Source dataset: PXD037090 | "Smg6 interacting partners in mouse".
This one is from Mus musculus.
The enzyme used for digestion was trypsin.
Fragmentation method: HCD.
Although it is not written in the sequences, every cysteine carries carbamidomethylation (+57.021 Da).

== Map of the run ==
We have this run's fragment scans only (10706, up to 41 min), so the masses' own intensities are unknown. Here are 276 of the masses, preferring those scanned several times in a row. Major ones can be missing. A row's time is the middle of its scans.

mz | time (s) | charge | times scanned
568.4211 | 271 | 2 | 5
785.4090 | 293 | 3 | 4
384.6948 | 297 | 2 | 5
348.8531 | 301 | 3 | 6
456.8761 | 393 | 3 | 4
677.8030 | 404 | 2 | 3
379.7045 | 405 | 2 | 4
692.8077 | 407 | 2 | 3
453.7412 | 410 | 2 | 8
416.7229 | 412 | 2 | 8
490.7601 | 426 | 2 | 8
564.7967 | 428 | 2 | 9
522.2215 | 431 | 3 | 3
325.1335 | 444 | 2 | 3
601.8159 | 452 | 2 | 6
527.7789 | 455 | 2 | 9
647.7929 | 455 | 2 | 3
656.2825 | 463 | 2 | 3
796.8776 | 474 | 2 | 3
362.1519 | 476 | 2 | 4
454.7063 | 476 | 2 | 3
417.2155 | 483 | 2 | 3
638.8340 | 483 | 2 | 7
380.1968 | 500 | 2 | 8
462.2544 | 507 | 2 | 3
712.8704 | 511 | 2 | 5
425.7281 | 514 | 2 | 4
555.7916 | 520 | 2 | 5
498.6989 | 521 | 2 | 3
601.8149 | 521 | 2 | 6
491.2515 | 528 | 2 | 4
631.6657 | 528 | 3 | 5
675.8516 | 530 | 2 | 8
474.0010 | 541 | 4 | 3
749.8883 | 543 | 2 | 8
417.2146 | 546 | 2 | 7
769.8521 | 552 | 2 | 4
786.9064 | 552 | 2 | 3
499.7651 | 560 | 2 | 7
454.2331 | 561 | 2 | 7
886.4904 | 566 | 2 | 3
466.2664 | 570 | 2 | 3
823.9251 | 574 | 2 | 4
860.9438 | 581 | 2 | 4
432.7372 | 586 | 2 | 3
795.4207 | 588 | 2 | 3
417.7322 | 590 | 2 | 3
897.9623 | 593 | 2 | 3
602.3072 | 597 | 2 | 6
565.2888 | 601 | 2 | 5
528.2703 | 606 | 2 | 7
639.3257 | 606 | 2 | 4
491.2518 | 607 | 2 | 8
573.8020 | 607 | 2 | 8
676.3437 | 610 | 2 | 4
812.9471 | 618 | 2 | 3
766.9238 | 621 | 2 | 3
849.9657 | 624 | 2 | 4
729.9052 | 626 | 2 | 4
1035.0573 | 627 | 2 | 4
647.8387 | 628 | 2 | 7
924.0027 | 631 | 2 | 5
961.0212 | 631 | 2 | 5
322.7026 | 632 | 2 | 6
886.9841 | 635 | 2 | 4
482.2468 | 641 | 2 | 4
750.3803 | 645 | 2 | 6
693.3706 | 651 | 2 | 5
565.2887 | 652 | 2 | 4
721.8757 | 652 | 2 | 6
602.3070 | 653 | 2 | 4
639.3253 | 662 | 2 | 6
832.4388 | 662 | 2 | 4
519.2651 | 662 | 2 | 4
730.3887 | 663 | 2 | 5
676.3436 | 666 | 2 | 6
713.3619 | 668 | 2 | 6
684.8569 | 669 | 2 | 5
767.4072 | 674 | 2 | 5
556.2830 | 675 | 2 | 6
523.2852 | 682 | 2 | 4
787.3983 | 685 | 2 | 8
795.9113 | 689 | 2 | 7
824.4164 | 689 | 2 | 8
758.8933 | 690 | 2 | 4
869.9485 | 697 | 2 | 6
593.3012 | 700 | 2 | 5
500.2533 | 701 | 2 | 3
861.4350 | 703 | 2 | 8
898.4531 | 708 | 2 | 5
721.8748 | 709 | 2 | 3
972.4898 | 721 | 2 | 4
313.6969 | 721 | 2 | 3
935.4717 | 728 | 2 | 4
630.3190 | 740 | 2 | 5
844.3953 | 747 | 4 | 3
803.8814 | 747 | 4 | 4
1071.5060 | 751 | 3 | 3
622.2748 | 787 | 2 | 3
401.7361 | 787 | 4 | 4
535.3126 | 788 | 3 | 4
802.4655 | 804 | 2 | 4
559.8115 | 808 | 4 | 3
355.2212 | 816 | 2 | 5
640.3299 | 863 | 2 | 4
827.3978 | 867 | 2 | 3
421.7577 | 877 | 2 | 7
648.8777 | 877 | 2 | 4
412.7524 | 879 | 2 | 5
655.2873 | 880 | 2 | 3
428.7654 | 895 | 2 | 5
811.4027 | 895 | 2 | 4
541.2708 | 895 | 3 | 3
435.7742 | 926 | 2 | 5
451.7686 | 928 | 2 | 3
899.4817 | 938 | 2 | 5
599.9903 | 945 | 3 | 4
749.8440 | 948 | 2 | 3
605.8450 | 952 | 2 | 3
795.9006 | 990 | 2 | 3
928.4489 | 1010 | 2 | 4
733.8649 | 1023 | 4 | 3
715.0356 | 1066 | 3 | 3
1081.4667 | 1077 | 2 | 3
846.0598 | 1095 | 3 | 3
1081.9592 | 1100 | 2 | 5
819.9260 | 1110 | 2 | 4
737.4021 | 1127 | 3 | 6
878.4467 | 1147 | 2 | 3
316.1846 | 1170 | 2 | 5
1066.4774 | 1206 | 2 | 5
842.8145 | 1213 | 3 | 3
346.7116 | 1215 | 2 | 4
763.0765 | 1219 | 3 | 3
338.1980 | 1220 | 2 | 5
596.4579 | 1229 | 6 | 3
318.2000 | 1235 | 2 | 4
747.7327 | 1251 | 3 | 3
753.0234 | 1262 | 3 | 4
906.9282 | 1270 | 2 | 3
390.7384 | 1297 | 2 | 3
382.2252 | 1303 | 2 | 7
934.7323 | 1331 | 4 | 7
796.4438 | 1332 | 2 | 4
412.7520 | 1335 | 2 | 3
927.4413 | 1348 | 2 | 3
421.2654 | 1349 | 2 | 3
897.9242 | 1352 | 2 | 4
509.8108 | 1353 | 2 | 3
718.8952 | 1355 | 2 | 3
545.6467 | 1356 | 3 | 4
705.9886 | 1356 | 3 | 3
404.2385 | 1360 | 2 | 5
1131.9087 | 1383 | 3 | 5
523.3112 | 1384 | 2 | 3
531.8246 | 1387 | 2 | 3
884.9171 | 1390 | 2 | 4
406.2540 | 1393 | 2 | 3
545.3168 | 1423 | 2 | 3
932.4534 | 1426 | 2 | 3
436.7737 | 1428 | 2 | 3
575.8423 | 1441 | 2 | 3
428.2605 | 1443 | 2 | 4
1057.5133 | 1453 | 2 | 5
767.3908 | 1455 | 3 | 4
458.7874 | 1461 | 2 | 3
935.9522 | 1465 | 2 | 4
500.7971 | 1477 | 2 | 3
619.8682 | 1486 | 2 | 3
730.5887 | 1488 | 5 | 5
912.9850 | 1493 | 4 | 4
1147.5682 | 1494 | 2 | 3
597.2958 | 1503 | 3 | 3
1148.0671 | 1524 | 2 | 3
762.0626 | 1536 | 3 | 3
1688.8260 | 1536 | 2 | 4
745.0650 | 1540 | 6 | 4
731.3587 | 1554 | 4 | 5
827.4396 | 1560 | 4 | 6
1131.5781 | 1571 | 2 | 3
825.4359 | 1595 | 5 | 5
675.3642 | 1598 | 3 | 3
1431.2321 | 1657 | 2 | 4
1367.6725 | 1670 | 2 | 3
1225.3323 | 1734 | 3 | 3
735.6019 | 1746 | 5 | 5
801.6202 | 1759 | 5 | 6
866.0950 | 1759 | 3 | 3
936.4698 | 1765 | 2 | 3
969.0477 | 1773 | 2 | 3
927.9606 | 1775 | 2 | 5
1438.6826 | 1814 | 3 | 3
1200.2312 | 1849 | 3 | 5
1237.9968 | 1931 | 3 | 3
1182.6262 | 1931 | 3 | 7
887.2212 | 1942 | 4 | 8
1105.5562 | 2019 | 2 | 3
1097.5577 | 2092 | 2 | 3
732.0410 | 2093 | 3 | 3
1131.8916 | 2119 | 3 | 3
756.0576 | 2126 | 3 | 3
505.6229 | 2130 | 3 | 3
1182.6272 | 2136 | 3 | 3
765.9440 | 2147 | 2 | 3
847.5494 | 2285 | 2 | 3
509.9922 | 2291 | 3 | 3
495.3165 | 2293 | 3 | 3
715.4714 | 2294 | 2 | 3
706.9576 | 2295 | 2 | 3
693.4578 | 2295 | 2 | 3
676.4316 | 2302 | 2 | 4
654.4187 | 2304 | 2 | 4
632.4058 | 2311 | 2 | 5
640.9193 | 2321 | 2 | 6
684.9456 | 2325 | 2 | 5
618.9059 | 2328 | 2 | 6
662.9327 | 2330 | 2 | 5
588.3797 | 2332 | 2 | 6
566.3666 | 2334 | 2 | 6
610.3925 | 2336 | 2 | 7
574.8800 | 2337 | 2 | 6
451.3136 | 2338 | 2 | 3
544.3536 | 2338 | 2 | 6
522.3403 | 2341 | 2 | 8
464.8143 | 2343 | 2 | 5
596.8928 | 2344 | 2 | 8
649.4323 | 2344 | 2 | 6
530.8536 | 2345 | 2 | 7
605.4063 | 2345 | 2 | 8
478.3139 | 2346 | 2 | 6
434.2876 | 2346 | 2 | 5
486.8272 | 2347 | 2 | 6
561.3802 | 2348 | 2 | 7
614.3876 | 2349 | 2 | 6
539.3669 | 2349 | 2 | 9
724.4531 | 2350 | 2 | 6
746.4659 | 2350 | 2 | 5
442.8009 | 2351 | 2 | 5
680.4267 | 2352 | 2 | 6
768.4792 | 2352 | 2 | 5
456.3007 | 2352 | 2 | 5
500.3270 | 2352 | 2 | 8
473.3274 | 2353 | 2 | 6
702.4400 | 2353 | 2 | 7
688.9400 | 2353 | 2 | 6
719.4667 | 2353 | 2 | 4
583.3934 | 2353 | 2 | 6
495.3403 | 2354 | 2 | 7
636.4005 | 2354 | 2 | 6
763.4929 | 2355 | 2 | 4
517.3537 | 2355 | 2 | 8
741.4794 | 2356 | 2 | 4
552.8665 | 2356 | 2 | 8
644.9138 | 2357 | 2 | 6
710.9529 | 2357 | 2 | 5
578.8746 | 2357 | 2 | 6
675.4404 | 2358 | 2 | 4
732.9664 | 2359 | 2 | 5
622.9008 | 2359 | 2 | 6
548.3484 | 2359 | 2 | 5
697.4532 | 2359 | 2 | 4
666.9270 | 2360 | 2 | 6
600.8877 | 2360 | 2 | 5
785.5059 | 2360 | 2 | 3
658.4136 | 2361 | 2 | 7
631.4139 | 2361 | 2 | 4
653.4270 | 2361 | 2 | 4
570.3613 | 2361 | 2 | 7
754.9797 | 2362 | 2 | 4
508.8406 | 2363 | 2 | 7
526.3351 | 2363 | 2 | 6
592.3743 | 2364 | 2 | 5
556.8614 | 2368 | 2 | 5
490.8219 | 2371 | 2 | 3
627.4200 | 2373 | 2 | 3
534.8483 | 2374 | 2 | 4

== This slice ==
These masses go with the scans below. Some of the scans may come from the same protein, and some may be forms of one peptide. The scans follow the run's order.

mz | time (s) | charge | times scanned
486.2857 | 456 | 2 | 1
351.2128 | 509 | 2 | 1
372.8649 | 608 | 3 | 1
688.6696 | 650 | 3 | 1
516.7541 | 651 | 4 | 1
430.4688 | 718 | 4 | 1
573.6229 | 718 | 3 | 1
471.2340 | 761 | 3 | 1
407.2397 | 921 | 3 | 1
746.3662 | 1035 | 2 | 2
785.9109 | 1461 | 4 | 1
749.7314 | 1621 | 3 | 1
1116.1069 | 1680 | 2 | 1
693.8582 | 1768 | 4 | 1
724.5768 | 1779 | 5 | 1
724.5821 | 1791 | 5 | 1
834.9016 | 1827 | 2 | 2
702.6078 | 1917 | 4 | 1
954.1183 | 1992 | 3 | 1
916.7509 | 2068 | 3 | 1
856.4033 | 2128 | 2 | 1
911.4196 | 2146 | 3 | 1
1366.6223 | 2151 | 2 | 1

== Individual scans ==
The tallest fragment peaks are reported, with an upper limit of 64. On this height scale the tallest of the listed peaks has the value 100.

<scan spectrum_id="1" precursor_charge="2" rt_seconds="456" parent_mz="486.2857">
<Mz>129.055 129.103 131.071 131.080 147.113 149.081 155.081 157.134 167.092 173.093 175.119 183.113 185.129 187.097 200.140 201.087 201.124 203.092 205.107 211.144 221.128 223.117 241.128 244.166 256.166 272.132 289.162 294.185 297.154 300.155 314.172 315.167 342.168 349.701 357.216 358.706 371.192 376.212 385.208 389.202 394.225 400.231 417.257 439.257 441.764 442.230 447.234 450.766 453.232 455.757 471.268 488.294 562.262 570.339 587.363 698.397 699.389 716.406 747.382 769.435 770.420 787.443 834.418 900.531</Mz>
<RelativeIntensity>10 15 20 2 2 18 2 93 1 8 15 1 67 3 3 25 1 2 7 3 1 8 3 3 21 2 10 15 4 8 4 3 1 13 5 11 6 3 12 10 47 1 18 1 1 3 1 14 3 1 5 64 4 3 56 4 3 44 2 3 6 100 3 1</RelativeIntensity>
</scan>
Marked peaks:
  175.119 y1 +R
  289.162 y2 +N
  417.257 y3 +K
  488.294 y4 +A
  587.363 y5 +V
  294.185 y5^2+
  716.406 y6 +E
  358.706 y6^2+
  787.443 y7 +A
  394.225 y7^2+
  900.531 y8 +L
  450.766 y8^2+
  185.129 b2 +AL
  256.166 b3 +A
  385.208 b4 +E
  272.132 y2-NH3
  400.231 y3-NH3
  471.268 y4-NH3
  570.339 y5-NH3
  698.397 y6-H2O
  349.701 y6-H2O^2+
  769.435 y7-H2O
  770.420 y7-NH3
  441.764 y8-H2O^2+
  157.134 a2
  357.216 a4
  173.093 internal-AE-CO
  200.140 internal-AK
  201.087 internal-AE
  300.155 internal-AEV
  314.172 internal-LAE
  371.192 internal-AEVA
ID: ALAEVAKNR [99%]
From: Inositol 1,4,5-trisphosphate-gated calcium channel ITPR2 (Itpr2, Q9Z329)

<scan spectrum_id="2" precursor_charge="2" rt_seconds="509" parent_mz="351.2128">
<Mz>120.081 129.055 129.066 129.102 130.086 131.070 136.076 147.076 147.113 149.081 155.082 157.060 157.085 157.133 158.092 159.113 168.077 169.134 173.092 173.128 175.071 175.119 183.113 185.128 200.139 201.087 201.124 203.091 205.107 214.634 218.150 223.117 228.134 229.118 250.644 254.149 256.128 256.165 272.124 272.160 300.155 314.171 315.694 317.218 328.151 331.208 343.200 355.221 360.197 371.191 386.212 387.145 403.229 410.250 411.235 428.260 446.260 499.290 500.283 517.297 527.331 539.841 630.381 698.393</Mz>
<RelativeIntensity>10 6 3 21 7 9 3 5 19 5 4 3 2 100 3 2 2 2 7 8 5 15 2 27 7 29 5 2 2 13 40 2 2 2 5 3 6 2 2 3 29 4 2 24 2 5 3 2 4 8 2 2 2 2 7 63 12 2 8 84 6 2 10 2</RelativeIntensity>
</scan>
Marked peaks:
  147.113 y1 +K
  218.150 y2 +A
  317.218 y3 +V
  446.260 y4 +E
  517.297 y5 +A
  630.381 y6 +L
  315.694 y6^2+
  185.128 b2 +AL
  256.165 b3 +A
  129.102 y1-H2O
  130.086 y1-NH3
  200.139 y2-H2O
  201.124 y2-NH3
  499.290 y5-H2O
  157.133 a2
  173.092 internal-AE-CO
  201.087 internal-AE
  229.118 internal-EV
  300.155 internal-AEV
  314.171 internal-LAE
  371.191 internal-AEVA
ID: ALAEVAK [50%] or AIAEVAK [50%]
The I/L forms fit the peaks equally well.
From: Inositol 1,4,5-trisphosphate-gated calcium channel ITPR2 (Itpr2, Q9Z329) (or a close relative)

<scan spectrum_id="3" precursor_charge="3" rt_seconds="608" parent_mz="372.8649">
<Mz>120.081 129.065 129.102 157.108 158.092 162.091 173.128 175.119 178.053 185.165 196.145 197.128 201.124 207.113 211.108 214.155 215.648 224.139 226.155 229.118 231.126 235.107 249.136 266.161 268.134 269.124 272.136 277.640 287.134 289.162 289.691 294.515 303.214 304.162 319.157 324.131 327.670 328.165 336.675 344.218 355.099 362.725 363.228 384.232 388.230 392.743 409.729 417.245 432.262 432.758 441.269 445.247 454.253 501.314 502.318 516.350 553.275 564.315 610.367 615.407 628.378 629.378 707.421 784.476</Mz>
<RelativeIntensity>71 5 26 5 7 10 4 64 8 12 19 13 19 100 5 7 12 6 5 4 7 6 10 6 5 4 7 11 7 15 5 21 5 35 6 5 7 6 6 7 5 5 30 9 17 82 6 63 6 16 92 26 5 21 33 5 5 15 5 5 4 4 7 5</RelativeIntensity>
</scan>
Marked peaks:
  175.119 y1 +R
  304.162 y2 +E
  417.245 y3 +L
  564.315 y4 +F
  266.161 b2 +KH
  553.275 b5 +ADT
  157.108 y1-H2O
  158.092 y1-NH3
  287.134 y2-NH3
  249.136 b2-NH3
  268.134 b5-H2O^2+
  324.131 internal-HAD
  120.081 imm(F)
ID: KHADTFLER [99%]
From: Inositol 1,4,5-trisphosphate-gated calcium channel ITPR2 (Itpr2, Q9Z329)

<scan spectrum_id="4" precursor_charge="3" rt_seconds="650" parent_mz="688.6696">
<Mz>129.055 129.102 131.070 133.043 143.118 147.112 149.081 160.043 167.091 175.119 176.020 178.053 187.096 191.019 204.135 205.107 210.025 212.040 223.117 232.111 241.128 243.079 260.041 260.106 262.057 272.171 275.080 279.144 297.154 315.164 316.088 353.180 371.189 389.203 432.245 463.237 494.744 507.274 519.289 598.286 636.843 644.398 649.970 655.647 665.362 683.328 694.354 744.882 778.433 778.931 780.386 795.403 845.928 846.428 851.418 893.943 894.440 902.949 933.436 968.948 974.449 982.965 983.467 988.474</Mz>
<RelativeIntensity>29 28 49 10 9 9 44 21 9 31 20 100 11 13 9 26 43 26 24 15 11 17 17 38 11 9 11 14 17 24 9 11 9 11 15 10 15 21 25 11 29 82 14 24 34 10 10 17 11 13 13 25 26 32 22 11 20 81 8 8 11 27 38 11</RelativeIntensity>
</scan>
Marked peaks:
  175.119 y1 +R
  665.362 y5
  780.386 y6 +D
  851.418 y7 +A
  988.474 y8 +H
  494.744 y8^2+
  636.843 y10^2+ +RK
  694.354 y11^2+ +D
  744.882 y12^2+ +T
  795.403 y13^2+ +T
  845.928 y14^2+ +T
  902.949 y15^2+ +N
  982.965 y16^2+ +C
  655.647 y16^3+
  260.106 b2 +VC
  893.943 y15-H2O^2+
  894.440 y15-NH3^2+
  974.449 y16-NH3^2+
  598.286 b10-H2O^2+
  232.111 a2
  133.043 imm(C(cam))
  846.428 y14^2+ isotope
  983.467 y16^2+ isotope
ID: VCNTTTDRKHADTFLER [99%]
From: Inositol 1,4,5-trisphosphate-gated calcium channel ITPR2 (Itpr2, Q9Z329)

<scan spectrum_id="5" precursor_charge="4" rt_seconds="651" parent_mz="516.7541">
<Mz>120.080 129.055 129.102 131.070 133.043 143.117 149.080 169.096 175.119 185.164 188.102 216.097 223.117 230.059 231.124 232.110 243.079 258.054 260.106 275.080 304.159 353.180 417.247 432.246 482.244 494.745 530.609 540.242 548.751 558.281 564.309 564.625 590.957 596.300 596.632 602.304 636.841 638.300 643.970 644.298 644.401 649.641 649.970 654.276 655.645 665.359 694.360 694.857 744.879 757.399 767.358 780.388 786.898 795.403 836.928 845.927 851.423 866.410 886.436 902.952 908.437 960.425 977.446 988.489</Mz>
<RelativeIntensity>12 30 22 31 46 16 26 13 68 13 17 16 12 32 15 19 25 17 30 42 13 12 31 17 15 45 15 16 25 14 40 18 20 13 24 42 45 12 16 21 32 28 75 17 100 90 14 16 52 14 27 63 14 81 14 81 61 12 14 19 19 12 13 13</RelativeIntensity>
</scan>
The same neutral mass as scan 4, in a different charge state and at about the same time. The peaks in common include scan 4's y8^2+, y10^2+, y11^2+, y12^2+, y13^2+, y14^2+, y15^2+ and y16^3+.
Marked peaks:
  175.119 y1 +R
  304.159 y2 +E
  417.247 y3 +L
  564.309 y4 +F
  665.359 y5 +T
  780.388 y6 +D
  851.423 y7 +A
  988.489 y8 +H
  494.745 y8^2+
  636.841 y10^2+ +RK
  694.360 y11^2+ +D
  744.879 y12^2+ +T
  795.403 y13^2+ +T
  530.609 y13^3+
  845.927 y14^2+ +T
  902.952 y15^2+ +N
  602.304 y15^3+
  655.645 y16^3+ +C
  260.106 b2 +VC
  786.898 y13-NH3^2+
  836.928 y14-H2O^2+
  232.110 a2
  188.102 internal-NT-CO
  216.097 internal-NT
  275.080 internal-CN
  120.080 imm(F)
  133.043 imm(C(cam))
  694.857 y11^2+ isotope
ID: VCNTTTDRKHADTFLER [99%]
From: Inositol 1,4,5-trisphosphate-gated calcium channel ITPR2 (Itpr2, Q9Z329)

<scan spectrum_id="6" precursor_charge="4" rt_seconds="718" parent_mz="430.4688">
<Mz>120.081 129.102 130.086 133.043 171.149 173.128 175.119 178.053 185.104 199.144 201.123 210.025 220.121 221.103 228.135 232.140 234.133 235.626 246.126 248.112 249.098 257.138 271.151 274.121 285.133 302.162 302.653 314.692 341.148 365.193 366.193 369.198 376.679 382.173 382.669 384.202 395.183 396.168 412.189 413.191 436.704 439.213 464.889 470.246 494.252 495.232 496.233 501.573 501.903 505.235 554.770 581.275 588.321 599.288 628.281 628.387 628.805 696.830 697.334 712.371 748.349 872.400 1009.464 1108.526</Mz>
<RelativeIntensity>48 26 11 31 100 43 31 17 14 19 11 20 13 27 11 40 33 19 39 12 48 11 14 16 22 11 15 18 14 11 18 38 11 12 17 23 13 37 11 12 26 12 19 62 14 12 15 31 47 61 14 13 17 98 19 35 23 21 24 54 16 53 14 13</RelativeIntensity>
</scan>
Marked peaks:
  175.119 y1 +R
  232.140 y2 +G
  369.198 y3 +H
  185.104 y3^2+
  470.246 y4 +T
  235.626 y4^2+
  599.288 y5 +E
  712.371 y6 +I
  872.400 y7 +C
  436.704 y7^2+
  1009.464 y8 +H
  505.235 y8^2+
  1108.526 y9 +V
  554.770 y9^2+
  696.830 y11^2+ +HF
  464.889 y11^3+
  199.144 b2 +VV
  581.275 y5-H2O
  496.233 y8-H2O^2+
  171.149 a2
  228.135 internal-VQ
  246.126 internal-CI-CO
  257.138 internal-HF-CO
  274.121 internal-CI
  285.133 internal-HF
  365.193 internal-VQH
  384.202 internal-HFV
  413.191 internal-QHF
  120.081 imm(F)
  133.043 imm(C(cam))
  697.334 y11^2+ isotope
ID: VVQHFVHCIETHGR [99%]
From: Inositol 1,4,5-trisphosphate-gated calcium channel ITPR2 (Itpr2, Q9Z329) (or a close relative)

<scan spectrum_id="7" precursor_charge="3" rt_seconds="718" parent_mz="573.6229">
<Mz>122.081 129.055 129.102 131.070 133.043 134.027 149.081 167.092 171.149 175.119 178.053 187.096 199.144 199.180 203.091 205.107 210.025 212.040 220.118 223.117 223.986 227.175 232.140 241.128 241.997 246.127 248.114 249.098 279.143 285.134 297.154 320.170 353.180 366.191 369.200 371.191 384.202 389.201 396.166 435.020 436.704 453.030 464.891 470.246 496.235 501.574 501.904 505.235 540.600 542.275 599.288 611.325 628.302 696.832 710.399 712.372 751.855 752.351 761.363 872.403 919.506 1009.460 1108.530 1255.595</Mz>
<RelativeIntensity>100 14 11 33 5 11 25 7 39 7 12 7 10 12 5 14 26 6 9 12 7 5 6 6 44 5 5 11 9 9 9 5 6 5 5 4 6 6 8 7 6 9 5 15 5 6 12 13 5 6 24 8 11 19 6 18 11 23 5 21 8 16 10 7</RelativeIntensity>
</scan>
The same neutral mass as scan 6, at another charge and at about the same time. Shared peaks include that scan's y6, y7, y7^2+, y8, y8^2+, y9, y11^2+ and y11^3+.
Marked peaks:
  175.119 y1 +R
  232.140 y2 +G
  369.200 y3 +H
  470.246 y4 +T
  599.288 y5 +E
  712.372 y6 +I
  872.403 y7 +C
  436.704 y7^2+
  1009.460 y8 +H
  505.235 y8^2+
  1108.530 y9 +V
  1255.595 y10 +F
  628.302 y10^2+
  696.832 y11^2+ +H
  464.891 y11^3+
  540.600 y13^3+ +VQ
  199.144 b2 +VV
  611.325 b5 +QHF
  710.399 b6 +V
  751.855 y12-H2O^2+
  752.351 y12-NH3^2+
  171.149 a2
  384.202 internal-HFV
  133.043 imm(C(cam))
ID: VVQHFVHCIETHGR [99%]
From: Inositol 1,4,5-trisphosphate-gated calcium channel ITPR2 (Itpr2, Q9Z329) (or a close relative)

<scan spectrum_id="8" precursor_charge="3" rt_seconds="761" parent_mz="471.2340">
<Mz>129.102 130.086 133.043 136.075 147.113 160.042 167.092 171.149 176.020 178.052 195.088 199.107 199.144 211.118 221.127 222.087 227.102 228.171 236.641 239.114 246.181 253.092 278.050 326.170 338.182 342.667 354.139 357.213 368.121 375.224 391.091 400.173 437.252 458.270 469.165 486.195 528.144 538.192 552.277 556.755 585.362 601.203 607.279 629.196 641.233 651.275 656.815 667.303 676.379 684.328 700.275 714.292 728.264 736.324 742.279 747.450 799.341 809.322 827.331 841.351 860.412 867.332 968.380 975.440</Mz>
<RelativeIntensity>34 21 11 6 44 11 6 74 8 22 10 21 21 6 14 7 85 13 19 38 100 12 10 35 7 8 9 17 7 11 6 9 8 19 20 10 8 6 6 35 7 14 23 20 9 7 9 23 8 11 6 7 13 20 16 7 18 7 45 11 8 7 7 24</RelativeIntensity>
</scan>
Marked peaks:
  147.113 y1 +K
  246.181 y2 +V
  375.224 y3 +E
  236.641 y4^2+ +P
  585.362 y5 +I
  860.412 y7 +DC
  975.440 y8 +D
  556.755 y9^2+ +H
  607.279 y10^2+ +T
  656.815 y11^2+ +V
  199.144 b2 +VV
  437.252 b4 +TH
  552.277 b5 +D
  667.303 b6 +D
  827.331 b7 +C
  129.102 y1-H2O
  130.086 y1-NH3
  228.171 y2-H2O
  357.213 y3-H2O
  809.322 b7-H2O
  171.149 a2
  799.341 a7
  199.107 internal-PE-CO
  211.118 internal-TH-CO
  227.102 internal-PE
  239.114 internal-TH
  253.092 internal-HD
  326.170 internal-PEV
  338.182 internal-VTH
  354.139 internal-THD
  368.121 internal-HDD
  391.091 internal-DDC
  469.165 internal-THDD
  133.043 imm(C(cam))
ID: VVTHDDCIPEVK [99%]
From: Inositol 1,4,5-trisphosphate-gated calcium channel ITPR2 (Itpr2, Q9Z329)

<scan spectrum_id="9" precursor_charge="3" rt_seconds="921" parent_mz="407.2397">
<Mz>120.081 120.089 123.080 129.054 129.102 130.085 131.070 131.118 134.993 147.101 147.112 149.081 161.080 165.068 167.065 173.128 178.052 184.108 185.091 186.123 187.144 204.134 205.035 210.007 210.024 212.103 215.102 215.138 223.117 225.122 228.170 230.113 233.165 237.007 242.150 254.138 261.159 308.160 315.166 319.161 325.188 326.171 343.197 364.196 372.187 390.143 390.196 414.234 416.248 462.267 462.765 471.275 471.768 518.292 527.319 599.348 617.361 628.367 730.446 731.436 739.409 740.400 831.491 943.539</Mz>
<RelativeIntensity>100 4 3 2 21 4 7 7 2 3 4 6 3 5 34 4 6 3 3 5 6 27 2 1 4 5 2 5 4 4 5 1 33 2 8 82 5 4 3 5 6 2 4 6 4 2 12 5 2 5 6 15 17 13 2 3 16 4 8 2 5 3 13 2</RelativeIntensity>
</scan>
Marked peaks:
  147.112 y1 +K
  204.134 y2 +G
  319.161 y3 +D
  390.196 y4 +A
  518.292 y5 +K
  617.361 y6 +V
  730.446 y7 +I
  831.491 y8 +T
  416.248 y8^2+
  261.159 b2 +FL
  129.102 y1-H2O
  130.085 y1-NH3
  186.123 y2-H2O
  372.187 y4-H2O
  599.348 y6-H2O
  471.275 y9-H2O^2+
  471.768 y9-NH3^2+
  233.165 a2
  187.144 internal-TI-CO
  212.103 internal-QT-H2O
  215.138 internal-TI
  228.170 internal-VK
  230.113 internal-QT
  242.150 internal-LQ
  315.166 internal-KAD
  325.188 internal-LQT-H2O
  343.197 internal-LQT
  414.234 internal-VKAD
  120.081 imm(F)
ID: FLQTIVKADGK [99%]
From: Inositol 1,4,5-trisphosphate-gated calcium channel ITPR2 (Itpr2, Q9Z329)

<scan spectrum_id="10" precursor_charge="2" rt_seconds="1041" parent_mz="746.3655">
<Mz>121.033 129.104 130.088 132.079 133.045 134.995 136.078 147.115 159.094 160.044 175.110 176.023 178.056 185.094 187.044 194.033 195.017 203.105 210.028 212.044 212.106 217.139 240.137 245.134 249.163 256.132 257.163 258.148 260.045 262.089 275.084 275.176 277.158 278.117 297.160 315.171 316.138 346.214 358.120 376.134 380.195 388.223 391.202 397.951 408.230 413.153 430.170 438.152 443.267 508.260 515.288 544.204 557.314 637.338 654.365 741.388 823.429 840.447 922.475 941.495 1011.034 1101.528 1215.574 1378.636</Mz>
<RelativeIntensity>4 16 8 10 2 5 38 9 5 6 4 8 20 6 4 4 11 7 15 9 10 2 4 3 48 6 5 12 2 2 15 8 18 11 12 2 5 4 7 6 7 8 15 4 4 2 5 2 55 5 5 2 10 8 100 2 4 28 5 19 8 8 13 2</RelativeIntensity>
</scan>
Marked peaks:
  147.115 y1 +K
  275.176 y2 +Q
  346.214 y3 +A
  443.267 y4 +P
  557.314 y5 +N
  654.365 y6 +P
  840.447 y7 +W
  941.495 y8 +T
  1101.528 y9 +C
  1215.574 y10 +N
  1378.636 y11 +Y
  277.158 b2 +IY
  391.202 b3 +N
  129.104 y1-H2O
  130.088 y1-NH3
  257.163 y2-H2O
  258.148 y2-NH3
  637.338 y6-NH3
  249.163 a2
  212.106 internal-PN
  262.089 internal-CT
  275.084 internal-NC
  278.117 internal-YN
  297.160 internal-PAQ
  358.120 internal-NCT-H2O
  376.134 internal-NCT
  380.195 internal-PNPA
  438.152 internal-YNC
  508.260 internal-PNPAQ
  133.045 imm(C(cam))
  136.078 imm(Y)
  159.094 imm(W)
ID: IYNCTWPNPAQK [90%]
From: Inositol 1,4,5-trisphosphate-gated calcium channel ITPR2 (Itpr2, Q9Z329)

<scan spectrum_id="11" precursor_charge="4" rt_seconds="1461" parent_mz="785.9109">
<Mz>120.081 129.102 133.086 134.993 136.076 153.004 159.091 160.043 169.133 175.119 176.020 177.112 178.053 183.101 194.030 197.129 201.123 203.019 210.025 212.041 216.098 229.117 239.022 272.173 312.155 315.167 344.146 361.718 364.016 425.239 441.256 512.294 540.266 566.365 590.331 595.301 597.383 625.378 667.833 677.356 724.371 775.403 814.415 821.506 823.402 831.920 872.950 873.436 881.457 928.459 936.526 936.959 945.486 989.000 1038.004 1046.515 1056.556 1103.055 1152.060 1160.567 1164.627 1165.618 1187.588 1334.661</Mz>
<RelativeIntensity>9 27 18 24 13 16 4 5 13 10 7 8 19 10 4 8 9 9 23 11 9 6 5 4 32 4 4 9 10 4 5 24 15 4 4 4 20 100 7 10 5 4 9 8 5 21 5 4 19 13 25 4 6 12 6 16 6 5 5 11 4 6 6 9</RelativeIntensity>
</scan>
Marked peaks:
  175.119 y1 +R
  677.356 y6
  814.415 y7 +H
  928.459 y8 +N
  1056.556 y9 +K
  1187.588 y10 +M
  1334.661 y11 +F
  667.833 y11^2+
  724.371 y12^2+ +L
  831.920 y14^2+ +NT
  881.457 y15^2+ +V
  945.486 y16^2+ +Q
  989.000 y17^2+ +S
  1046.515 y18^2+ +D
  1103.055 y19^2+ +L
  1160.567 y20^2+ +D
  441.256 b4
  512.294 b5 +A
  625.378 b6 +I
  361.718 b7^2+ +P
  821.506 b8 +V
  936.526 b9 +D
  1164.627 b11 +LD
  823.402 y14-NH3^2+
  872.950 y15-NH3^2+
  1038.004 y18-NH3^2+
  1152.060 y20-NH3^2+
  597.383 a6
  169.133 internal-PV-CO
  197.129 internal-PV
  201.123 internal-TV
  216.098 internal-SQ
  229.117 internal-DL
  312.155 internal-PVD
  315.167 internal-SQV
  344.146 internal-DLD
  425.239 internal-IPVD
  540.266 internal-PVDLD
  120.081 imm(F)
ID: NRGIAIPVDLDSQVNTLFMKNHSSTVQR [99%]
From: Inositol 1,4,5-trisphosphate-gated calcium channel ITPR2 (Itpr2, Q9Z329)

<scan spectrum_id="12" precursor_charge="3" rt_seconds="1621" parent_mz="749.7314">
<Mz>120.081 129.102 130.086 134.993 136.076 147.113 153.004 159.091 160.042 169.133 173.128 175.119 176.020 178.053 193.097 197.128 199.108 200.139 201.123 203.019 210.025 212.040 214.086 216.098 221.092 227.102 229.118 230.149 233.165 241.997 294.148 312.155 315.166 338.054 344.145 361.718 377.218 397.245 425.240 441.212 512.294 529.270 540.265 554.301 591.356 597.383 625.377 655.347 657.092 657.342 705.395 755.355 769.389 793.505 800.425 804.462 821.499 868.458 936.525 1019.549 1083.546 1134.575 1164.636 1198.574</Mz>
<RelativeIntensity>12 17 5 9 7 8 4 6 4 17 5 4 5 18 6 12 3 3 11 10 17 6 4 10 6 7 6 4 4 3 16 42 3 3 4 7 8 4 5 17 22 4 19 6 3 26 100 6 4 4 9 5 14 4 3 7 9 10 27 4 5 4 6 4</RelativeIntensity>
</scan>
Against scan 11, the neutral mass is about 893.44 Da lighter. Shared peaks include scan 11's b5, b6, b7^2+, b8, b9 and b11. Moved by the same mass: that scan's y10 to 294.148 (y2 here), y11 to 441.212 (y3 here).
Marked peaks:
  147.113 y1 +K
  294.148 y2 +M(ox)
  441.212 y3 +F
  554.301 y4 +L
  655.347 y5 +T
  769.389 y6 +N
  868.458 y7 +V
  1083.546 y9 +SQ
  1198.574 y10 +D
  512.294 b5
  625.377 b6 +I
  361.718 b7^2+ +P
  821.499 b8 +V
  936.525 b9 +D
  1164.636 b11 +LD
  129.102 y1-H2O
  130.086 y1-NH3
  230.149 y2-CH4SO
  377.218 y3-CH4SO
  705.395 y6-CH4SO
  804.462 y7-CH4SO
  1019.549 y9-CH4SO
  1134.575 y10-CH4SO
  597.383 a6
  793.505 a8
  169.133 internal-PV-CO
  197.128 internal-PV
  201.123 internal-DL-CO
  216.098 internal-SQ
  229.118 internal-DL
  312.155 internal-PVD
  315.166 internal-SQV
  344.145 internal-DLD
  425.240 internal-IPVD
  540.265 internal-PVDLD
  120.081 imm(F)
ID: NRGIAIPVDLDSQVNTLFM(ox)K [99%]
From: Inositol 1,4,5-trisphosphate-gated calcium channel ITPR2 (Itpr2, Q9Z329)

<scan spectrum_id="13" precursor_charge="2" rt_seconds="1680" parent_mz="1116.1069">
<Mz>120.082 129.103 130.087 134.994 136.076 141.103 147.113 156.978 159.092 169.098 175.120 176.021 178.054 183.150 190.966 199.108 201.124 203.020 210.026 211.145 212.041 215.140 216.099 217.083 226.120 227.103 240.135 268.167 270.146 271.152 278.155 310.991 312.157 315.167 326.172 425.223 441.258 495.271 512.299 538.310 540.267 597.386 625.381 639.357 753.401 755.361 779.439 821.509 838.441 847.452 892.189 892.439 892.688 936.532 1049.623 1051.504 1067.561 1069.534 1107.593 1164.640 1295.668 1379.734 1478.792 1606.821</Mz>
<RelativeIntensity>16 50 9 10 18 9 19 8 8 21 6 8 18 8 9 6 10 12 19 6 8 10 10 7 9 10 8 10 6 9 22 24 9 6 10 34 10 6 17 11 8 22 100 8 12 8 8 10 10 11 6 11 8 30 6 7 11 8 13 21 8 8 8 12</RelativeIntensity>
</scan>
Against scan 12, this peptide measures about 15.97 Da lighter. Shared peaks include that scan's b5, b6, b8, b9, b11 and y1. Shifted by that mass: that scan's y6 to 753.401, y9 to 1067.561.
Marked peaks:
  147.113 y1 +K
  278.155 y2 +M
  425.223 y3 +F
  538.310 y4 +L
  639.357 y5 +T
  753.401 y6 +N
  1067.561 y9 +SQV
  1295.668 y11 +LD
  1606.821 y14 +PVD
  271.152 b2 +NR
  441.258 b4 +GI
  512.299 b5 +A
  625.381 b6 +I
  821.509 b8 +PV
  936.532 b9 +D
  1049.623 b10 +L
  1164.640 b11 +D
  1379.734 b13 +SQ
  1478.792 b14 +V
  847.452 b16^2+ +NT
  129.103 y1-H2O
  130.087 y1-NH3
  495.271 b5-NH3
  838.441 b16-H2O^2+
  597.386 a6
  1107.593 parent-NH3^2+
  183.150 internal-IP-CO
  211.145 internal-IP
  215.140 internal-TL
  216.099 internal-SQ
  312.157 internal-PVD
  315.167 internal-SQV
  540.267 internal-PVDLD
  120.082 imm(F)
ID: NRGIAIPVDLDSQVNTLFMK [99%]
From: Inositol 1,4,5-trisphosphate-gated calcium channel ITPR2 (Itpr2, Q9Z329)

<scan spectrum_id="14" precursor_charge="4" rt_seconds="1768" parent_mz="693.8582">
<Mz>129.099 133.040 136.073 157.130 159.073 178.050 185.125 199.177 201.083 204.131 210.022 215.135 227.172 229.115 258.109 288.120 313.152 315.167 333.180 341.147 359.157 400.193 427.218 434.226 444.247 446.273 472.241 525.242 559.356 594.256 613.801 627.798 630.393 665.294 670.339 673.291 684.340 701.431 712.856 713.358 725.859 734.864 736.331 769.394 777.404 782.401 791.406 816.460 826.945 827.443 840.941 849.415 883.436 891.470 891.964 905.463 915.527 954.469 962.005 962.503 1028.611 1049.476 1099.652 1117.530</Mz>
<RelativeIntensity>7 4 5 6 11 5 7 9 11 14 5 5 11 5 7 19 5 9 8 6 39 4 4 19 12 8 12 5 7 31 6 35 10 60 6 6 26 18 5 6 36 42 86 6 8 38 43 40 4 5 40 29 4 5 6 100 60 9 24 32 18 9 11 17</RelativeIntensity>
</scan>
Marked peaks:
  333.180 y3 +EGK
  434.226 y4 +T
  594.256 y5 +C
  665.294 y6 +A
  736.331 y7 +A
  849.415 y8 +L
  962.503 y9 +L
  400.193 b4
  673.291 b7 +ESG
  883.436 b9 +PL
  954.469 b10 +A
  1117.530 b11 +Y
  627.798 b12^2+ +H
  684.340 b13^2+ +I
  734.864 b14^2+ +T
  791.406 b15^2+ +L
  840.941 b16^2+ +V
  905.463 b17^2+ +E
  962.005 b18^2+ +L
  315.167 y3-H2O
  725.859 b14-H2O^2+
  782.401 b15-H2O^2+
  288.120 internal-TEG
ID: ARGDESGPLAYHITLVELLAACTEGK isolated at M+1 [99%]
From: Inositol 1,4,5-trisphosphate-gated calcium channel ITPR2 (Itpr2, Q9Z329)

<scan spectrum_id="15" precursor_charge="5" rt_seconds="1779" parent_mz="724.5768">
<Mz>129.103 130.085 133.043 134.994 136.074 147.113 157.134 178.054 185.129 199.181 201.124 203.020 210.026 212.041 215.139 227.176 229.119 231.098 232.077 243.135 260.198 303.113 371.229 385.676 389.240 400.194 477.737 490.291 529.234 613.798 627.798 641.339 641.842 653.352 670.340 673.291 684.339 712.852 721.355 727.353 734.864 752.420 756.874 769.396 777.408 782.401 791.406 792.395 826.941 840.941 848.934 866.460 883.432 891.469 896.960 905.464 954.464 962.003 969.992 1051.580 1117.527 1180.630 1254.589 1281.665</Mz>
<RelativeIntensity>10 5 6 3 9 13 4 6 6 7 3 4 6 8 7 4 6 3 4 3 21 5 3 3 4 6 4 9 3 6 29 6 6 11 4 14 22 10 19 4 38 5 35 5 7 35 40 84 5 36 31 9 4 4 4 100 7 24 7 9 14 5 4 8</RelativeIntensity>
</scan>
Marked peaks:
  147.113 y1 +K
  260.198 y2 +I
  389.240 y3 +E
  490.291 y4 +T
  653.352 y5 +Y
  752.420 y6 +V
  866.460 y7 +N
  1051.580 y9 +GK
  1180.630 y10 +E
  1281.665 y11 +T
  641.339 y11^2+
  721.355 y12^2+ +C
  756.874 y13^2+ +A
  792.395 y14^2+ +A
  848.934 y15^2+ +L
  969.992 y17^2+ +EL
  400.194 b4
  529.234 b5 +E
  673.291 b7 +SG
  385.676 b8^2+ +P
  883.432 b9 +L
  954.464 b10 +A
  477.737 b10^2+
  1117.527 b11 +Y
  1254.589 b12 +H
  627.798 b12^2+
  684.339 b13^2+ +I
  734.864 b14^2+ +T
  791.406 b15^2+ +L
  840.941 b16^2+ +V
  905.464 b17^2+ +E
  962.003 b18^2+ +L
  129.103 y1-H2O
  130.085 y1-NH3
  371.229 y3-H2O
  782.401 b15-H2O^2+
  157.134 internal-LA-CO
  185.129 internal-LA
  199.181 internal-LL-CO
  201.124 internal-VE-CO
  215.139 internal-IT
  227.176 internal-LL
  229.119 internal-VE
  231.098 internal-TE
  232.077 internal-AC
  243.135 internal-EL
  303.113 internal-AAC
  133.043 imm(C(cam))
  136.074 imm(Y)
  641.842 y11^2+ isotope
ID: ARGDESGPLAYHITLVELLAACTEGKNVYTEIK [99%]
From: Inositol 1,4,5-trisphosphate-gated calcium channel ITPR2 (Itpr2, Q9Z329)

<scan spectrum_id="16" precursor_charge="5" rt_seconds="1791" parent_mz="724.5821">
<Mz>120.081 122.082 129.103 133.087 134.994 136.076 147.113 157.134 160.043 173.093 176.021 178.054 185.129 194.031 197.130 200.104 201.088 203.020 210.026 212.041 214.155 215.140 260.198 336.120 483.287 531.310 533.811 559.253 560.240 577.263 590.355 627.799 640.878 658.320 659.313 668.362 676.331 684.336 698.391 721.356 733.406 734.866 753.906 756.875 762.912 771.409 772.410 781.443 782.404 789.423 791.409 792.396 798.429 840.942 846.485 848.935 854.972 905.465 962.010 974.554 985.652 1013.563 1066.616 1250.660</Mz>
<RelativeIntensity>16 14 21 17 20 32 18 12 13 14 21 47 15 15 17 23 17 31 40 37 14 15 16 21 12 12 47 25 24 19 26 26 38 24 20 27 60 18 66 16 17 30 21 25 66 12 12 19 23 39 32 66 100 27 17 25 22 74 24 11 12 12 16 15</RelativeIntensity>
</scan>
The same precursor as scan 15 and at about the same time. Recurring here: scan 15's b17^2+, b18^2+, y1, y2, y12^2+, y13^2+, y14^2+ and y15^2+.
Marked peaks:
  147.113 y1 +K
  260.198 y2 +I
  721.356 y12^2+
  756.875 y13^2+ +A
  792.396 y14^2+ +A
  848.935 y15^2+ +L
  627.799 b12^2+
  684.336 b13^2+ +I
  734.866 b14^2+ +T
  791.409 b15^2+ +L
  840.942 b16^2+ +V
  905.465 b17^2+ +E
  962.010 b18^2+ +L
  129.103 y1-H2O
  782.404 b15-H2O^2+
  136.076 imm(Y)
ID: ARGDESGPLAYHITLVELLAACTEGKNVYTEIK [90%]
From: Inositol 1,4,5-trisphosphate-gated calcium channel ITPR2 (Itpr2, Q9Z329)

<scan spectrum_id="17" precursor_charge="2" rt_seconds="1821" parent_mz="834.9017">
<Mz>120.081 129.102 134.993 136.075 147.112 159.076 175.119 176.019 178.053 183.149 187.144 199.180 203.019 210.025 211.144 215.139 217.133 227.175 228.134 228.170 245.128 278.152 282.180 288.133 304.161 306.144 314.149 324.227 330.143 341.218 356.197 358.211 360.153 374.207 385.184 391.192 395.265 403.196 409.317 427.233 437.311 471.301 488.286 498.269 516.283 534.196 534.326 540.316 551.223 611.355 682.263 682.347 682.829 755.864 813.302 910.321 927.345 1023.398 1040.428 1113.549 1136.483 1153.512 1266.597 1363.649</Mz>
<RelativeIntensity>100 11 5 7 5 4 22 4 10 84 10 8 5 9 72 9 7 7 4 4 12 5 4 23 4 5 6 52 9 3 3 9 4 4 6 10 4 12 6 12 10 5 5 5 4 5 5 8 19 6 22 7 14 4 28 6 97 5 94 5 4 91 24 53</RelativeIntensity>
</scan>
Marked peaks:
  175.119 y1 +R
  304.161 y2 +E
  391.192 y3 +S
  551.223 y4 +C
  682.263 y5 +M
  813.302 y6 +M
  927.345 y7 +N
  1040.428 y8 +L
  1153.512 y9 +L
  1266.597 y10 +I
  1363.649 y11 +P
  755.864 y12^2+ +F
  159.076 b2 +AS
  306.144 b3 +F
  403.196 b4 +P
  516.283 b5 +I
  534.196 y4-NH3
  910.321 y7-NH3
  1023.398 y8-NH3
  1136.483 y9-NH3
  288.133 b3-H2O
  385.184 b4-H2O
  498.269 b5-H2O
  611.355 b6-H2O
  278.152 a3
  488.286 a5
  183.149 internal-PI-CO
  199.180 internal-IL-CO
  211.144 internal-PI
  217.133 internal-FP-CO
  227.175 internal-IL
  228.134 internal-LN
  245.128 internal-FP
  324.227 internal-PIL
  341.218 internal-LLN
  358.211 internal-FPI
  437.311 internal-PILL
  120.081 imm(F)
ID: ASFPILLNMMCSER [99%]
From: Inositol 1,4,5-trisphosphate-gated calcium channel ITPR2 (Itpr2, Q9Z329)

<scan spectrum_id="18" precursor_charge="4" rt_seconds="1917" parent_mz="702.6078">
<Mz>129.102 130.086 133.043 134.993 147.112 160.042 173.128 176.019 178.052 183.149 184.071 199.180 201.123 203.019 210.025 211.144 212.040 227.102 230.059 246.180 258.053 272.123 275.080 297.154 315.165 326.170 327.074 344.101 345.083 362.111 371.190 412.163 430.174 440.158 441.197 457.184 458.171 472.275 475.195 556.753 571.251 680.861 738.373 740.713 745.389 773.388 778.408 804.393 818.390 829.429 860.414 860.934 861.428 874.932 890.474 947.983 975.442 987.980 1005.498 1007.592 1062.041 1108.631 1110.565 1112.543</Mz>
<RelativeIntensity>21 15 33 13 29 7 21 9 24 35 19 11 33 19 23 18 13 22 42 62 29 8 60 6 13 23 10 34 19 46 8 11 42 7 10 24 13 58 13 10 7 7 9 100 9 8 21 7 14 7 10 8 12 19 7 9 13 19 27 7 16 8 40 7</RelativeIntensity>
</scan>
Compared with scan 8, the neutral mass is about 1395.72 Da heavier. Shared peaks include that scan's y1, y2, y7, y8 and y9^2+.
Marked peaks:
  147.112 y1 +K
  246.180 y2 +V
  472.275 y4 +PE
  745.389 y6 +CI
  860.414 y7 +D
  975.442 y8 +D
  556.753 y9^2+ +H
  890.474 y15^2+
  947.983 y16^2+ +D
  1005.498 y17^2+ +D
  1062.041 y18^2+ +L
  1110.565 y19^2+ +P
  740.713 y19^3+
  778.408 y20^3+ +L
  275.080 b2 +CN
  362.111 b3 +S
  475.195 b4 +L
  129.102 y1-H2O
  130.086 y1-NH3
  258.053 b2-NH3
  344.101 b3-H2O
  345.083 b3-NH3
  457.184 b4-H2O
  458.171 b4-NH3
  571.251 b5-NH3
  133.043 a1
  173.128 internal-SL-CO
  183.149 internal-LP-CO
  201.123 internal-SL
  211.144 internal-LP
  227.102 internal-PE
  297.154 internal-NSL-H2O
  315.165 internal-NSL
  326.170 internal-PLD
  441.197 internal-PLDD
ID: CNSLLPLDDIVRVVTHDDCIPEVK [99%]
From: Inositol 1,4,5-trisphosphate-gated calcium channel ITPR2 (Itpr2, Q9Z329)

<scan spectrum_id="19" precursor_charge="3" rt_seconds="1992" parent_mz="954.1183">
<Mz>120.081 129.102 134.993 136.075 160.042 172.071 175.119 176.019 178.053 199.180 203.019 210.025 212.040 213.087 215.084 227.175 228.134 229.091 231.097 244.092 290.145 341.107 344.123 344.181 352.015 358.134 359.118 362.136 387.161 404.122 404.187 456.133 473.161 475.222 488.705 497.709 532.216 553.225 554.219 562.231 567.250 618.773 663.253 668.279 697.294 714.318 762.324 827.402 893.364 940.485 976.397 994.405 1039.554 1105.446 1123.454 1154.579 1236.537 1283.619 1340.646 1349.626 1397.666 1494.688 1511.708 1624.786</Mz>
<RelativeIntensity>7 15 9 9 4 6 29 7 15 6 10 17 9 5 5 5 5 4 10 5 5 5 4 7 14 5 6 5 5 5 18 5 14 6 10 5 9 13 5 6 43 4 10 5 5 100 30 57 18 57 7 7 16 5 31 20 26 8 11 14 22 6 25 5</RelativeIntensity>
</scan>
Marked peaks:
  175.119 y1 +R
  290.145 y2 +D
  404.187 y3 +N
  567.250 y4 +Y
  714.318 y5 +F
  827.402 y6 +I
  940.485 y7 +L
  1039.554 y8 +V
  1154.579 y9 +D
  1283.619 y10 +E
  1340.646 y11 +G
  1397.666 y12 +G
  1511.708 y13 +N
  1624.786 y14 +I
  532.216 b4
  663.253 b5 +M
  762.324 b6 +V
  893.364 b7 +M
  994.405 b8 +T
  497.709 b8^2+
  1123.454 b9 +E
  562.231 b9^2+
  1236.537 b10 +L
  618.773 b10^2+
  1349.626 b11 +I
  387.161 y3-NH3
  697.294 y5-NH3
  1494.688 y13-NH3
  976.397 b8-H2O
  488.705 b8-H2O^2+
  1105.446 b9-H2O
  553.225 b9-H2O^2+
  172.071 internal-NG
  199.180 internal-LI-CO
  213.087 internal-TE-H2O
  227.175 internal-LI
  228.134 internal-IN
  229.091 internal-NGG
  231.097 internal-TE
  244.092 internal-QD
  344.181 internal-TEL
  358.134 internal-NGGE
  359.118 internal-GGED
  362.136 internal-MTE
  404.122 internal-CQD
  475.222 internal-MTEL
  120.081 imm(F)
  136.075 imm(Y)
ID: KCQDMVMTELINGGEDVLIFYNDR [99%]
From: Inositol 1,4,5-trisphosphate-gated calcium channel ITPR2 (Itpr2, Q9Z329)

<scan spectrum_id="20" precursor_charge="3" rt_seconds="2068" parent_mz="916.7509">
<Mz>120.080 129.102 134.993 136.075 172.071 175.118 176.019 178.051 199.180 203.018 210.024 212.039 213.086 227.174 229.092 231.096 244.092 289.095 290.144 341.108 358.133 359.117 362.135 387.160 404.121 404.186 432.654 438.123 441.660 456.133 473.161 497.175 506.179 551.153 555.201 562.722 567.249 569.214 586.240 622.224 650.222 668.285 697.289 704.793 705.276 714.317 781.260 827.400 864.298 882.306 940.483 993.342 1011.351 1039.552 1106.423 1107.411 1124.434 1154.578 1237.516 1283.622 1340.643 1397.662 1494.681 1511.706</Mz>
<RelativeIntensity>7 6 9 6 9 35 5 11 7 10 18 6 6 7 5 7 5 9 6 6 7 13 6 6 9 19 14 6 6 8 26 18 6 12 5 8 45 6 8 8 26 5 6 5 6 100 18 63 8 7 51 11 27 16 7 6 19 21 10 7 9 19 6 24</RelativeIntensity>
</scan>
Against scan 19, the neutral mass is about 112.10 Da lighter. The peaks in common include scan 19's y6, y7, y8, y9, y10, y11, y12 and y13. Shifted by that mass: that scan's b5 to 551.153 (b4 here), b6 to 650.222 (b5 here), b7 to 781.260 (b6 here), b8 to 882.306 (b7 here), b9 to 1011.351 (b8 here).
Marked peaks:
  175.118 y1 +R
  290.144 y2 +D
  404.186 y3 +N
  567.249 y4 +Y
  714.317 y5 +F
  827.400 y6 +I
  940.483 y7 +L
  1039.552 y8 +V
  1154.578 y9 +D
  1283.622 y10 +E
  1340.643 y11 +G
  1397.662 y12 +G
  1511.706 y13 +N
  289.095 b2 +CQ
  404.121 b3 +D
  551.153 b4 +M(ox)
  650.222 b5 +V
  781.260 b6 +M
  882.306 b7 +T
  1011.351 b8 +E
  1124.434 b9 +L
  1237.516 b10 +I
  387.160 y3-NH3
  697.289 y5-NH3
  1494.681 y13-NH3
  864.298 b7-H2O
  993.342 b8-H2O
  1106.423 b9-H2O
  1107.411 b9-NH3
  622.224 a5
  172.071 internal-NG
  199.180 internal-LI-CO
  213.086 internal-TE-H2O
  227.174 internal-LI
  229.092 internal-NGG
  231.096 internal-TE
  244.092 internal-QD
  358.133 internal-NGGE
  359.117 internal-GGED
  362.135 internal-DM(ox)V
  120.080 imm(F)
  136.075 imm(Y)
ID: CQDM(ox)VMTELINGGEDVLIFYNDR [99%]
From: Inositol 1,4,5-trisphosphate-gated calcium channel ITPR2 (Itpr2, Q9Z329)

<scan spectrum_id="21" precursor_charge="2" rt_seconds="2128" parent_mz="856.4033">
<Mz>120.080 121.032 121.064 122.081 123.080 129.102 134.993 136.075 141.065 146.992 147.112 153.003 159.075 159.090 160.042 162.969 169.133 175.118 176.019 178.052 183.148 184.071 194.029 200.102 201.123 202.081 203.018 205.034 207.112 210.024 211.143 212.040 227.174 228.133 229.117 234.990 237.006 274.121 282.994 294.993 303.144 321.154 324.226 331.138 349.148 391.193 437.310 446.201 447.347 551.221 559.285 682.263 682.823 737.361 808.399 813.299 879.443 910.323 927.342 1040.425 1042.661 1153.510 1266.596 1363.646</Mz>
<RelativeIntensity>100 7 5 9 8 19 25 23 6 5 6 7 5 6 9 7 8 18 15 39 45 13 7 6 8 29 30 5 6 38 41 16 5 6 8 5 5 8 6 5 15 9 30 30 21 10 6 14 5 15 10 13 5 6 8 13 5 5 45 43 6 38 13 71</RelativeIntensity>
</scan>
Relative to scan 17, the neutral mass is about 43.00 Da heavier. Shared peaks include that scan's y4, y5, y6, y7, y8, y9, y10 and y11. Shifted by that mass: that scan's b2 to 202.081, b3 to 349.148, b4 to 446.201, b5 to 559.285.
Marked peaks:
  175.118 y1 +R
  391.193 y3 +SE
  551.221 y4 +C
  682.263 y5 +M
  813.299 y6 +M
  927.342 y7 +N
  1040.425 y8 +L
  1153.510 y9 +L
  1266.596 y10 +I
  1363.646 y11 +P
  202.081 b2 +(carb)-AS
  349.148 b3 +F
  446.201 b4 +P
  559.285 b5 +I
  910.323 y7-NH3
  184.071 b2-H2O
  331.138 b3-H2O
  321.154 a3
  183.148 internal-PI-CO
  211.143 internal-PI
  227.174 internal-IL
  228.133 internal-LN
  324.226 internal-PIL
  437.310 internal-PILL
  120.080 imm(F)
ID: (carb)-ASFPILLNMMCSER [85%]
From: Inositol 1,4,5-trisphosphate-gated calcium channel ITPR2 (Itpr2, Q9Z329)

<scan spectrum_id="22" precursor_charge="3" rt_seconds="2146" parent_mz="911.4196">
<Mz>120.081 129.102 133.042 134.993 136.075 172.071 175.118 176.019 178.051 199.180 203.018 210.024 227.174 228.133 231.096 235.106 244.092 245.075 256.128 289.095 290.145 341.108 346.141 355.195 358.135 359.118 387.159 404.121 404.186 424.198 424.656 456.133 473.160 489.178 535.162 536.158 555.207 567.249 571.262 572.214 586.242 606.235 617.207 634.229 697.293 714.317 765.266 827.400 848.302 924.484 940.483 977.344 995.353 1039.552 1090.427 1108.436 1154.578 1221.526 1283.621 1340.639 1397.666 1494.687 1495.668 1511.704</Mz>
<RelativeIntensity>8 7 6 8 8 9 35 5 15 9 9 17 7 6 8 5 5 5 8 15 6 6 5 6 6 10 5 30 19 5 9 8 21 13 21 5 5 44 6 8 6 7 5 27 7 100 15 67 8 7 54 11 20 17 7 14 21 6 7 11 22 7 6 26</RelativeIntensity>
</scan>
Compared with scan 20, this peptide measures about 15.99 Da lighter. The peaks in common include scan 20's y6, y7, y8, y9, y10, y11, y12 and y13. Moved by the same mass: that scan's b4 to 535.162, b5 to 634.229, b6 to 765.266, b8 to 995.353, b9 to 1108.436.
Marked peaks:
  175.118 y1 +R
  290.145 y2 +D
  404.186 y3 +N
  567.249 y4 +Y
  714.317 y5 +F
  827.400 y6 +I
  940.483 y7 +L
  1039.552 y8 +V
  1154.578 y9 +D
  1283.621 y10 +E
  1340.639 y11 +G
  1397.666 y12 +G
  1511.704 y13 +N
  289.095 b2 +CQ
  404.121 b3 +D
  535.162 b4 +M
  634.229 b5 +V
  765.266 b6 +M
  995.353 b8 +TE
  1108.436 b9 +L
  1221.526 b10 +I
  387.159 y3-NH3
  697.293 y5-NH3
  1494.687 y13-NH3
  617.207 b5-NH3
  848.302 b7-H2O
  977.344 b8-H2O
  1090.427 b9-H2O
  133.042 a1
  606.235 a5
  172.071 internal-NG
  199.180 internal-LI-CO
  227.174 internal-LI
  228.133 internal-IN
  231.096 internal-TE
  244.092 internal-QD
  245.075 internal-ED
  346.141 internal-DMV
  358.135 internal-NGGE
  359.118 internal-GGED
  120.081 imm(F)
  136.075 imm(Y)
ID: CQDMVMTELINGGEDVLIFYNDR [99%]
From: Inositol 1,4,5-trisphosphate-gated calcium channel ITPR2 (Itpr2, Q9Z329)

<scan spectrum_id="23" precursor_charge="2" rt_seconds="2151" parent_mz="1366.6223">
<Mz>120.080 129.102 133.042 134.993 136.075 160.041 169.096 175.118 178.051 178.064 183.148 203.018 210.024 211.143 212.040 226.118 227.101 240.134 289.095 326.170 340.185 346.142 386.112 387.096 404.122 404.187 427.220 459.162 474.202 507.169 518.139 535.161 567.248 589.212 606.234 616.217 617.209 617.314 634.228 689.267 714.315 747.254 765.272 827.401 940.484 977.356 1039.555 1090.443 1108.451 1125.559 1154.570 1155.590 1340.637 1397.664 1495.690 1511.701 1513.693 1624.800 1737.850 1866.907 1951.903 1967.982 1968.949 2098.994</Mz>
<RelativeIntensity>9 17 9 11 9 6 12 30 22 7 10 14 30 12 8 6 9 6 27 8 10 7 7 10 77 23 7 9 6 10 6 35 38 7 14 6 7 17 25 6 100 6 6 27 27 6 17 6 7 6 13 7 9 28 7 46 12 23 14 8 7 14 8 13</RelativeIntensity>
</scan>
Same neutral mass as scan 22, at another charge and at about the same time. Shared peaks include scan 22's y5, y6, y7, y8, y9, y11, y12 and y13.
Marked peaks:
  175.118 y1 +R
  404.187 y3 +ND
  567.248 y4 +Y
  714.315 y5 +F
  827.401 y6 +I
  940.484 y7 +L
  1039.555 y8 +V
  1154.570 y9 +D
  1340.637 y11 +GE
  1397.664 y12 +G
  1511.701 y13 +N
  1624.800 y14 +I
  1737.850 y15 +L
  1866.907 y16 +E
  1967.982 y17 +T
  2098.994 y18 +M
  289.095 b2 +CQ
  404.122 b3 +D
  535.161 b4 +M
  634.228 b5 +V
  765.272 b6 +M
  1108.451 b9 +TEL
  386.112 b3-H2O
  387.096 b3-NH3
  518.139 b4-NH3
  616.217 b5-H2O
  617.209 b5-NH3
  747.254 b6-H2O
  977.356 b8-H2O
  1090.443 b9-H2O
  133.042 a1
  507.169 a4
  606.234 a5
  346.142 internal-DMV
  474.202 internal-QDMV
  120.080 imm(F)
  136.075 imm(Y)
ID: CQDMVMTELINGGEDVLIFYNDR [99%]
From: Inositol 1,4,5-trisphosphate-gated calcium channel ITPR2 (Itpr2, Q9Z329)

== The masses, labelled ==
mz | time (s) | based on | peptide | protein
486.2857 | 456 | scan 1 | ALAEVAKNR | Itpr2
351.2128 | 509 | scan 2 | ALAEVAK (I or L uncertain) | Itpr2 (or a close relative)
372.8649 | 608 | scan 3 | KHADTFLER | Itpr2
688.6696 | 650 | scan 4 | VCNTTTDRKHADTFLER | Itpr2
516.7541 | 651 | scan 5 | VCNTTTDRKHADTFLER | Itpr2
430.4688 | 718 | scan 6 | VVQHFVHCIETHGR | Itpr2 (or a close relative)
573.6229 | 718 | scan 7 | VVQHFVHCIETHGR | Itpr2 (or a close relative)
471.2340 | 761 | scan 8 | VVTHDDCIPEVK | Itpr2
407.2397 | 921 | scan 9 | FLQTIVKADGK | Itpr2
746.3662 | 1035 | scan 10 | IYNCTWPNPAQK | Itpr2
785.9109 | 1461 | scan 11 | NRGIAIPVDLDSQVNTLFMKNHSSTVQR | Itpr2
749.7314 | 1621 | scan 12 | NRGIAIPVDLDSQVNTLFM(ox)K | Itpr2
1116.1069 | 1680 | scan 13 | NRGIAIPVDLDSQVNTLFMK | Itpr2
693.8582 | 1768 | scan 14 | ARGDESGPLAYHITLVELLAACTEGK isolated at M+1 | Itpr2
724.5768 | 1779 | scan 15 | ARGDESGPLAYHITLVELLAACTEGKNVYTEIK | Itpr2
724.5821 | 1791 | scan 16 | ARGDESGPLAYHITLVELLAACTEGKNVYTEIK | Itpr2
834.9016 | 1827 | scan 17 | ASFPILLNMMCSER | Itpr2
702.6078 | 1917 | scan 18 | CNSLLPLDDIVRVVTHDDCIPEVK | Itpr2
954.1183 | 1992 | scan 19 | KCQDMVMTELINGGEDVLIFYNDR | Itpr2
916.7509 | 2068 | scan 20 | CQDM(ox)VMTELINGGEDVLIFYNDR | Itpr2
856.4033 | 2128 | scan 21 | (carb)-ASFPILLNMMCSER | Itpr2
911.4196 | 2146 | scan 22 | CQDMVMTELINGGEDVLIFYNDR | Itpr2
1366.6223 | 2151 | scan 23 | CQDMVMTELINGGEDVLIFYNDR | Itpr2

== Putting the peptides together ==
- Scans 1, 2, 3, 4, 5, 6, 7, 8, 9, 10, 11, 12, 13, 14, 15, 16, 17, 18, 19, 20, 21, 22 and 23: 16 peptides of Inositol 1,4,5-trisphosphate-gated calcium channel ITPR2 (Itpr2, Q9Z329). These scans cover residues 1292-1305, 1312-1322, 1326-1420, 1461-1477, 1519-1530 and 1539-1573 of its 2701 residues. 2 of the peptides could also come from a close relative.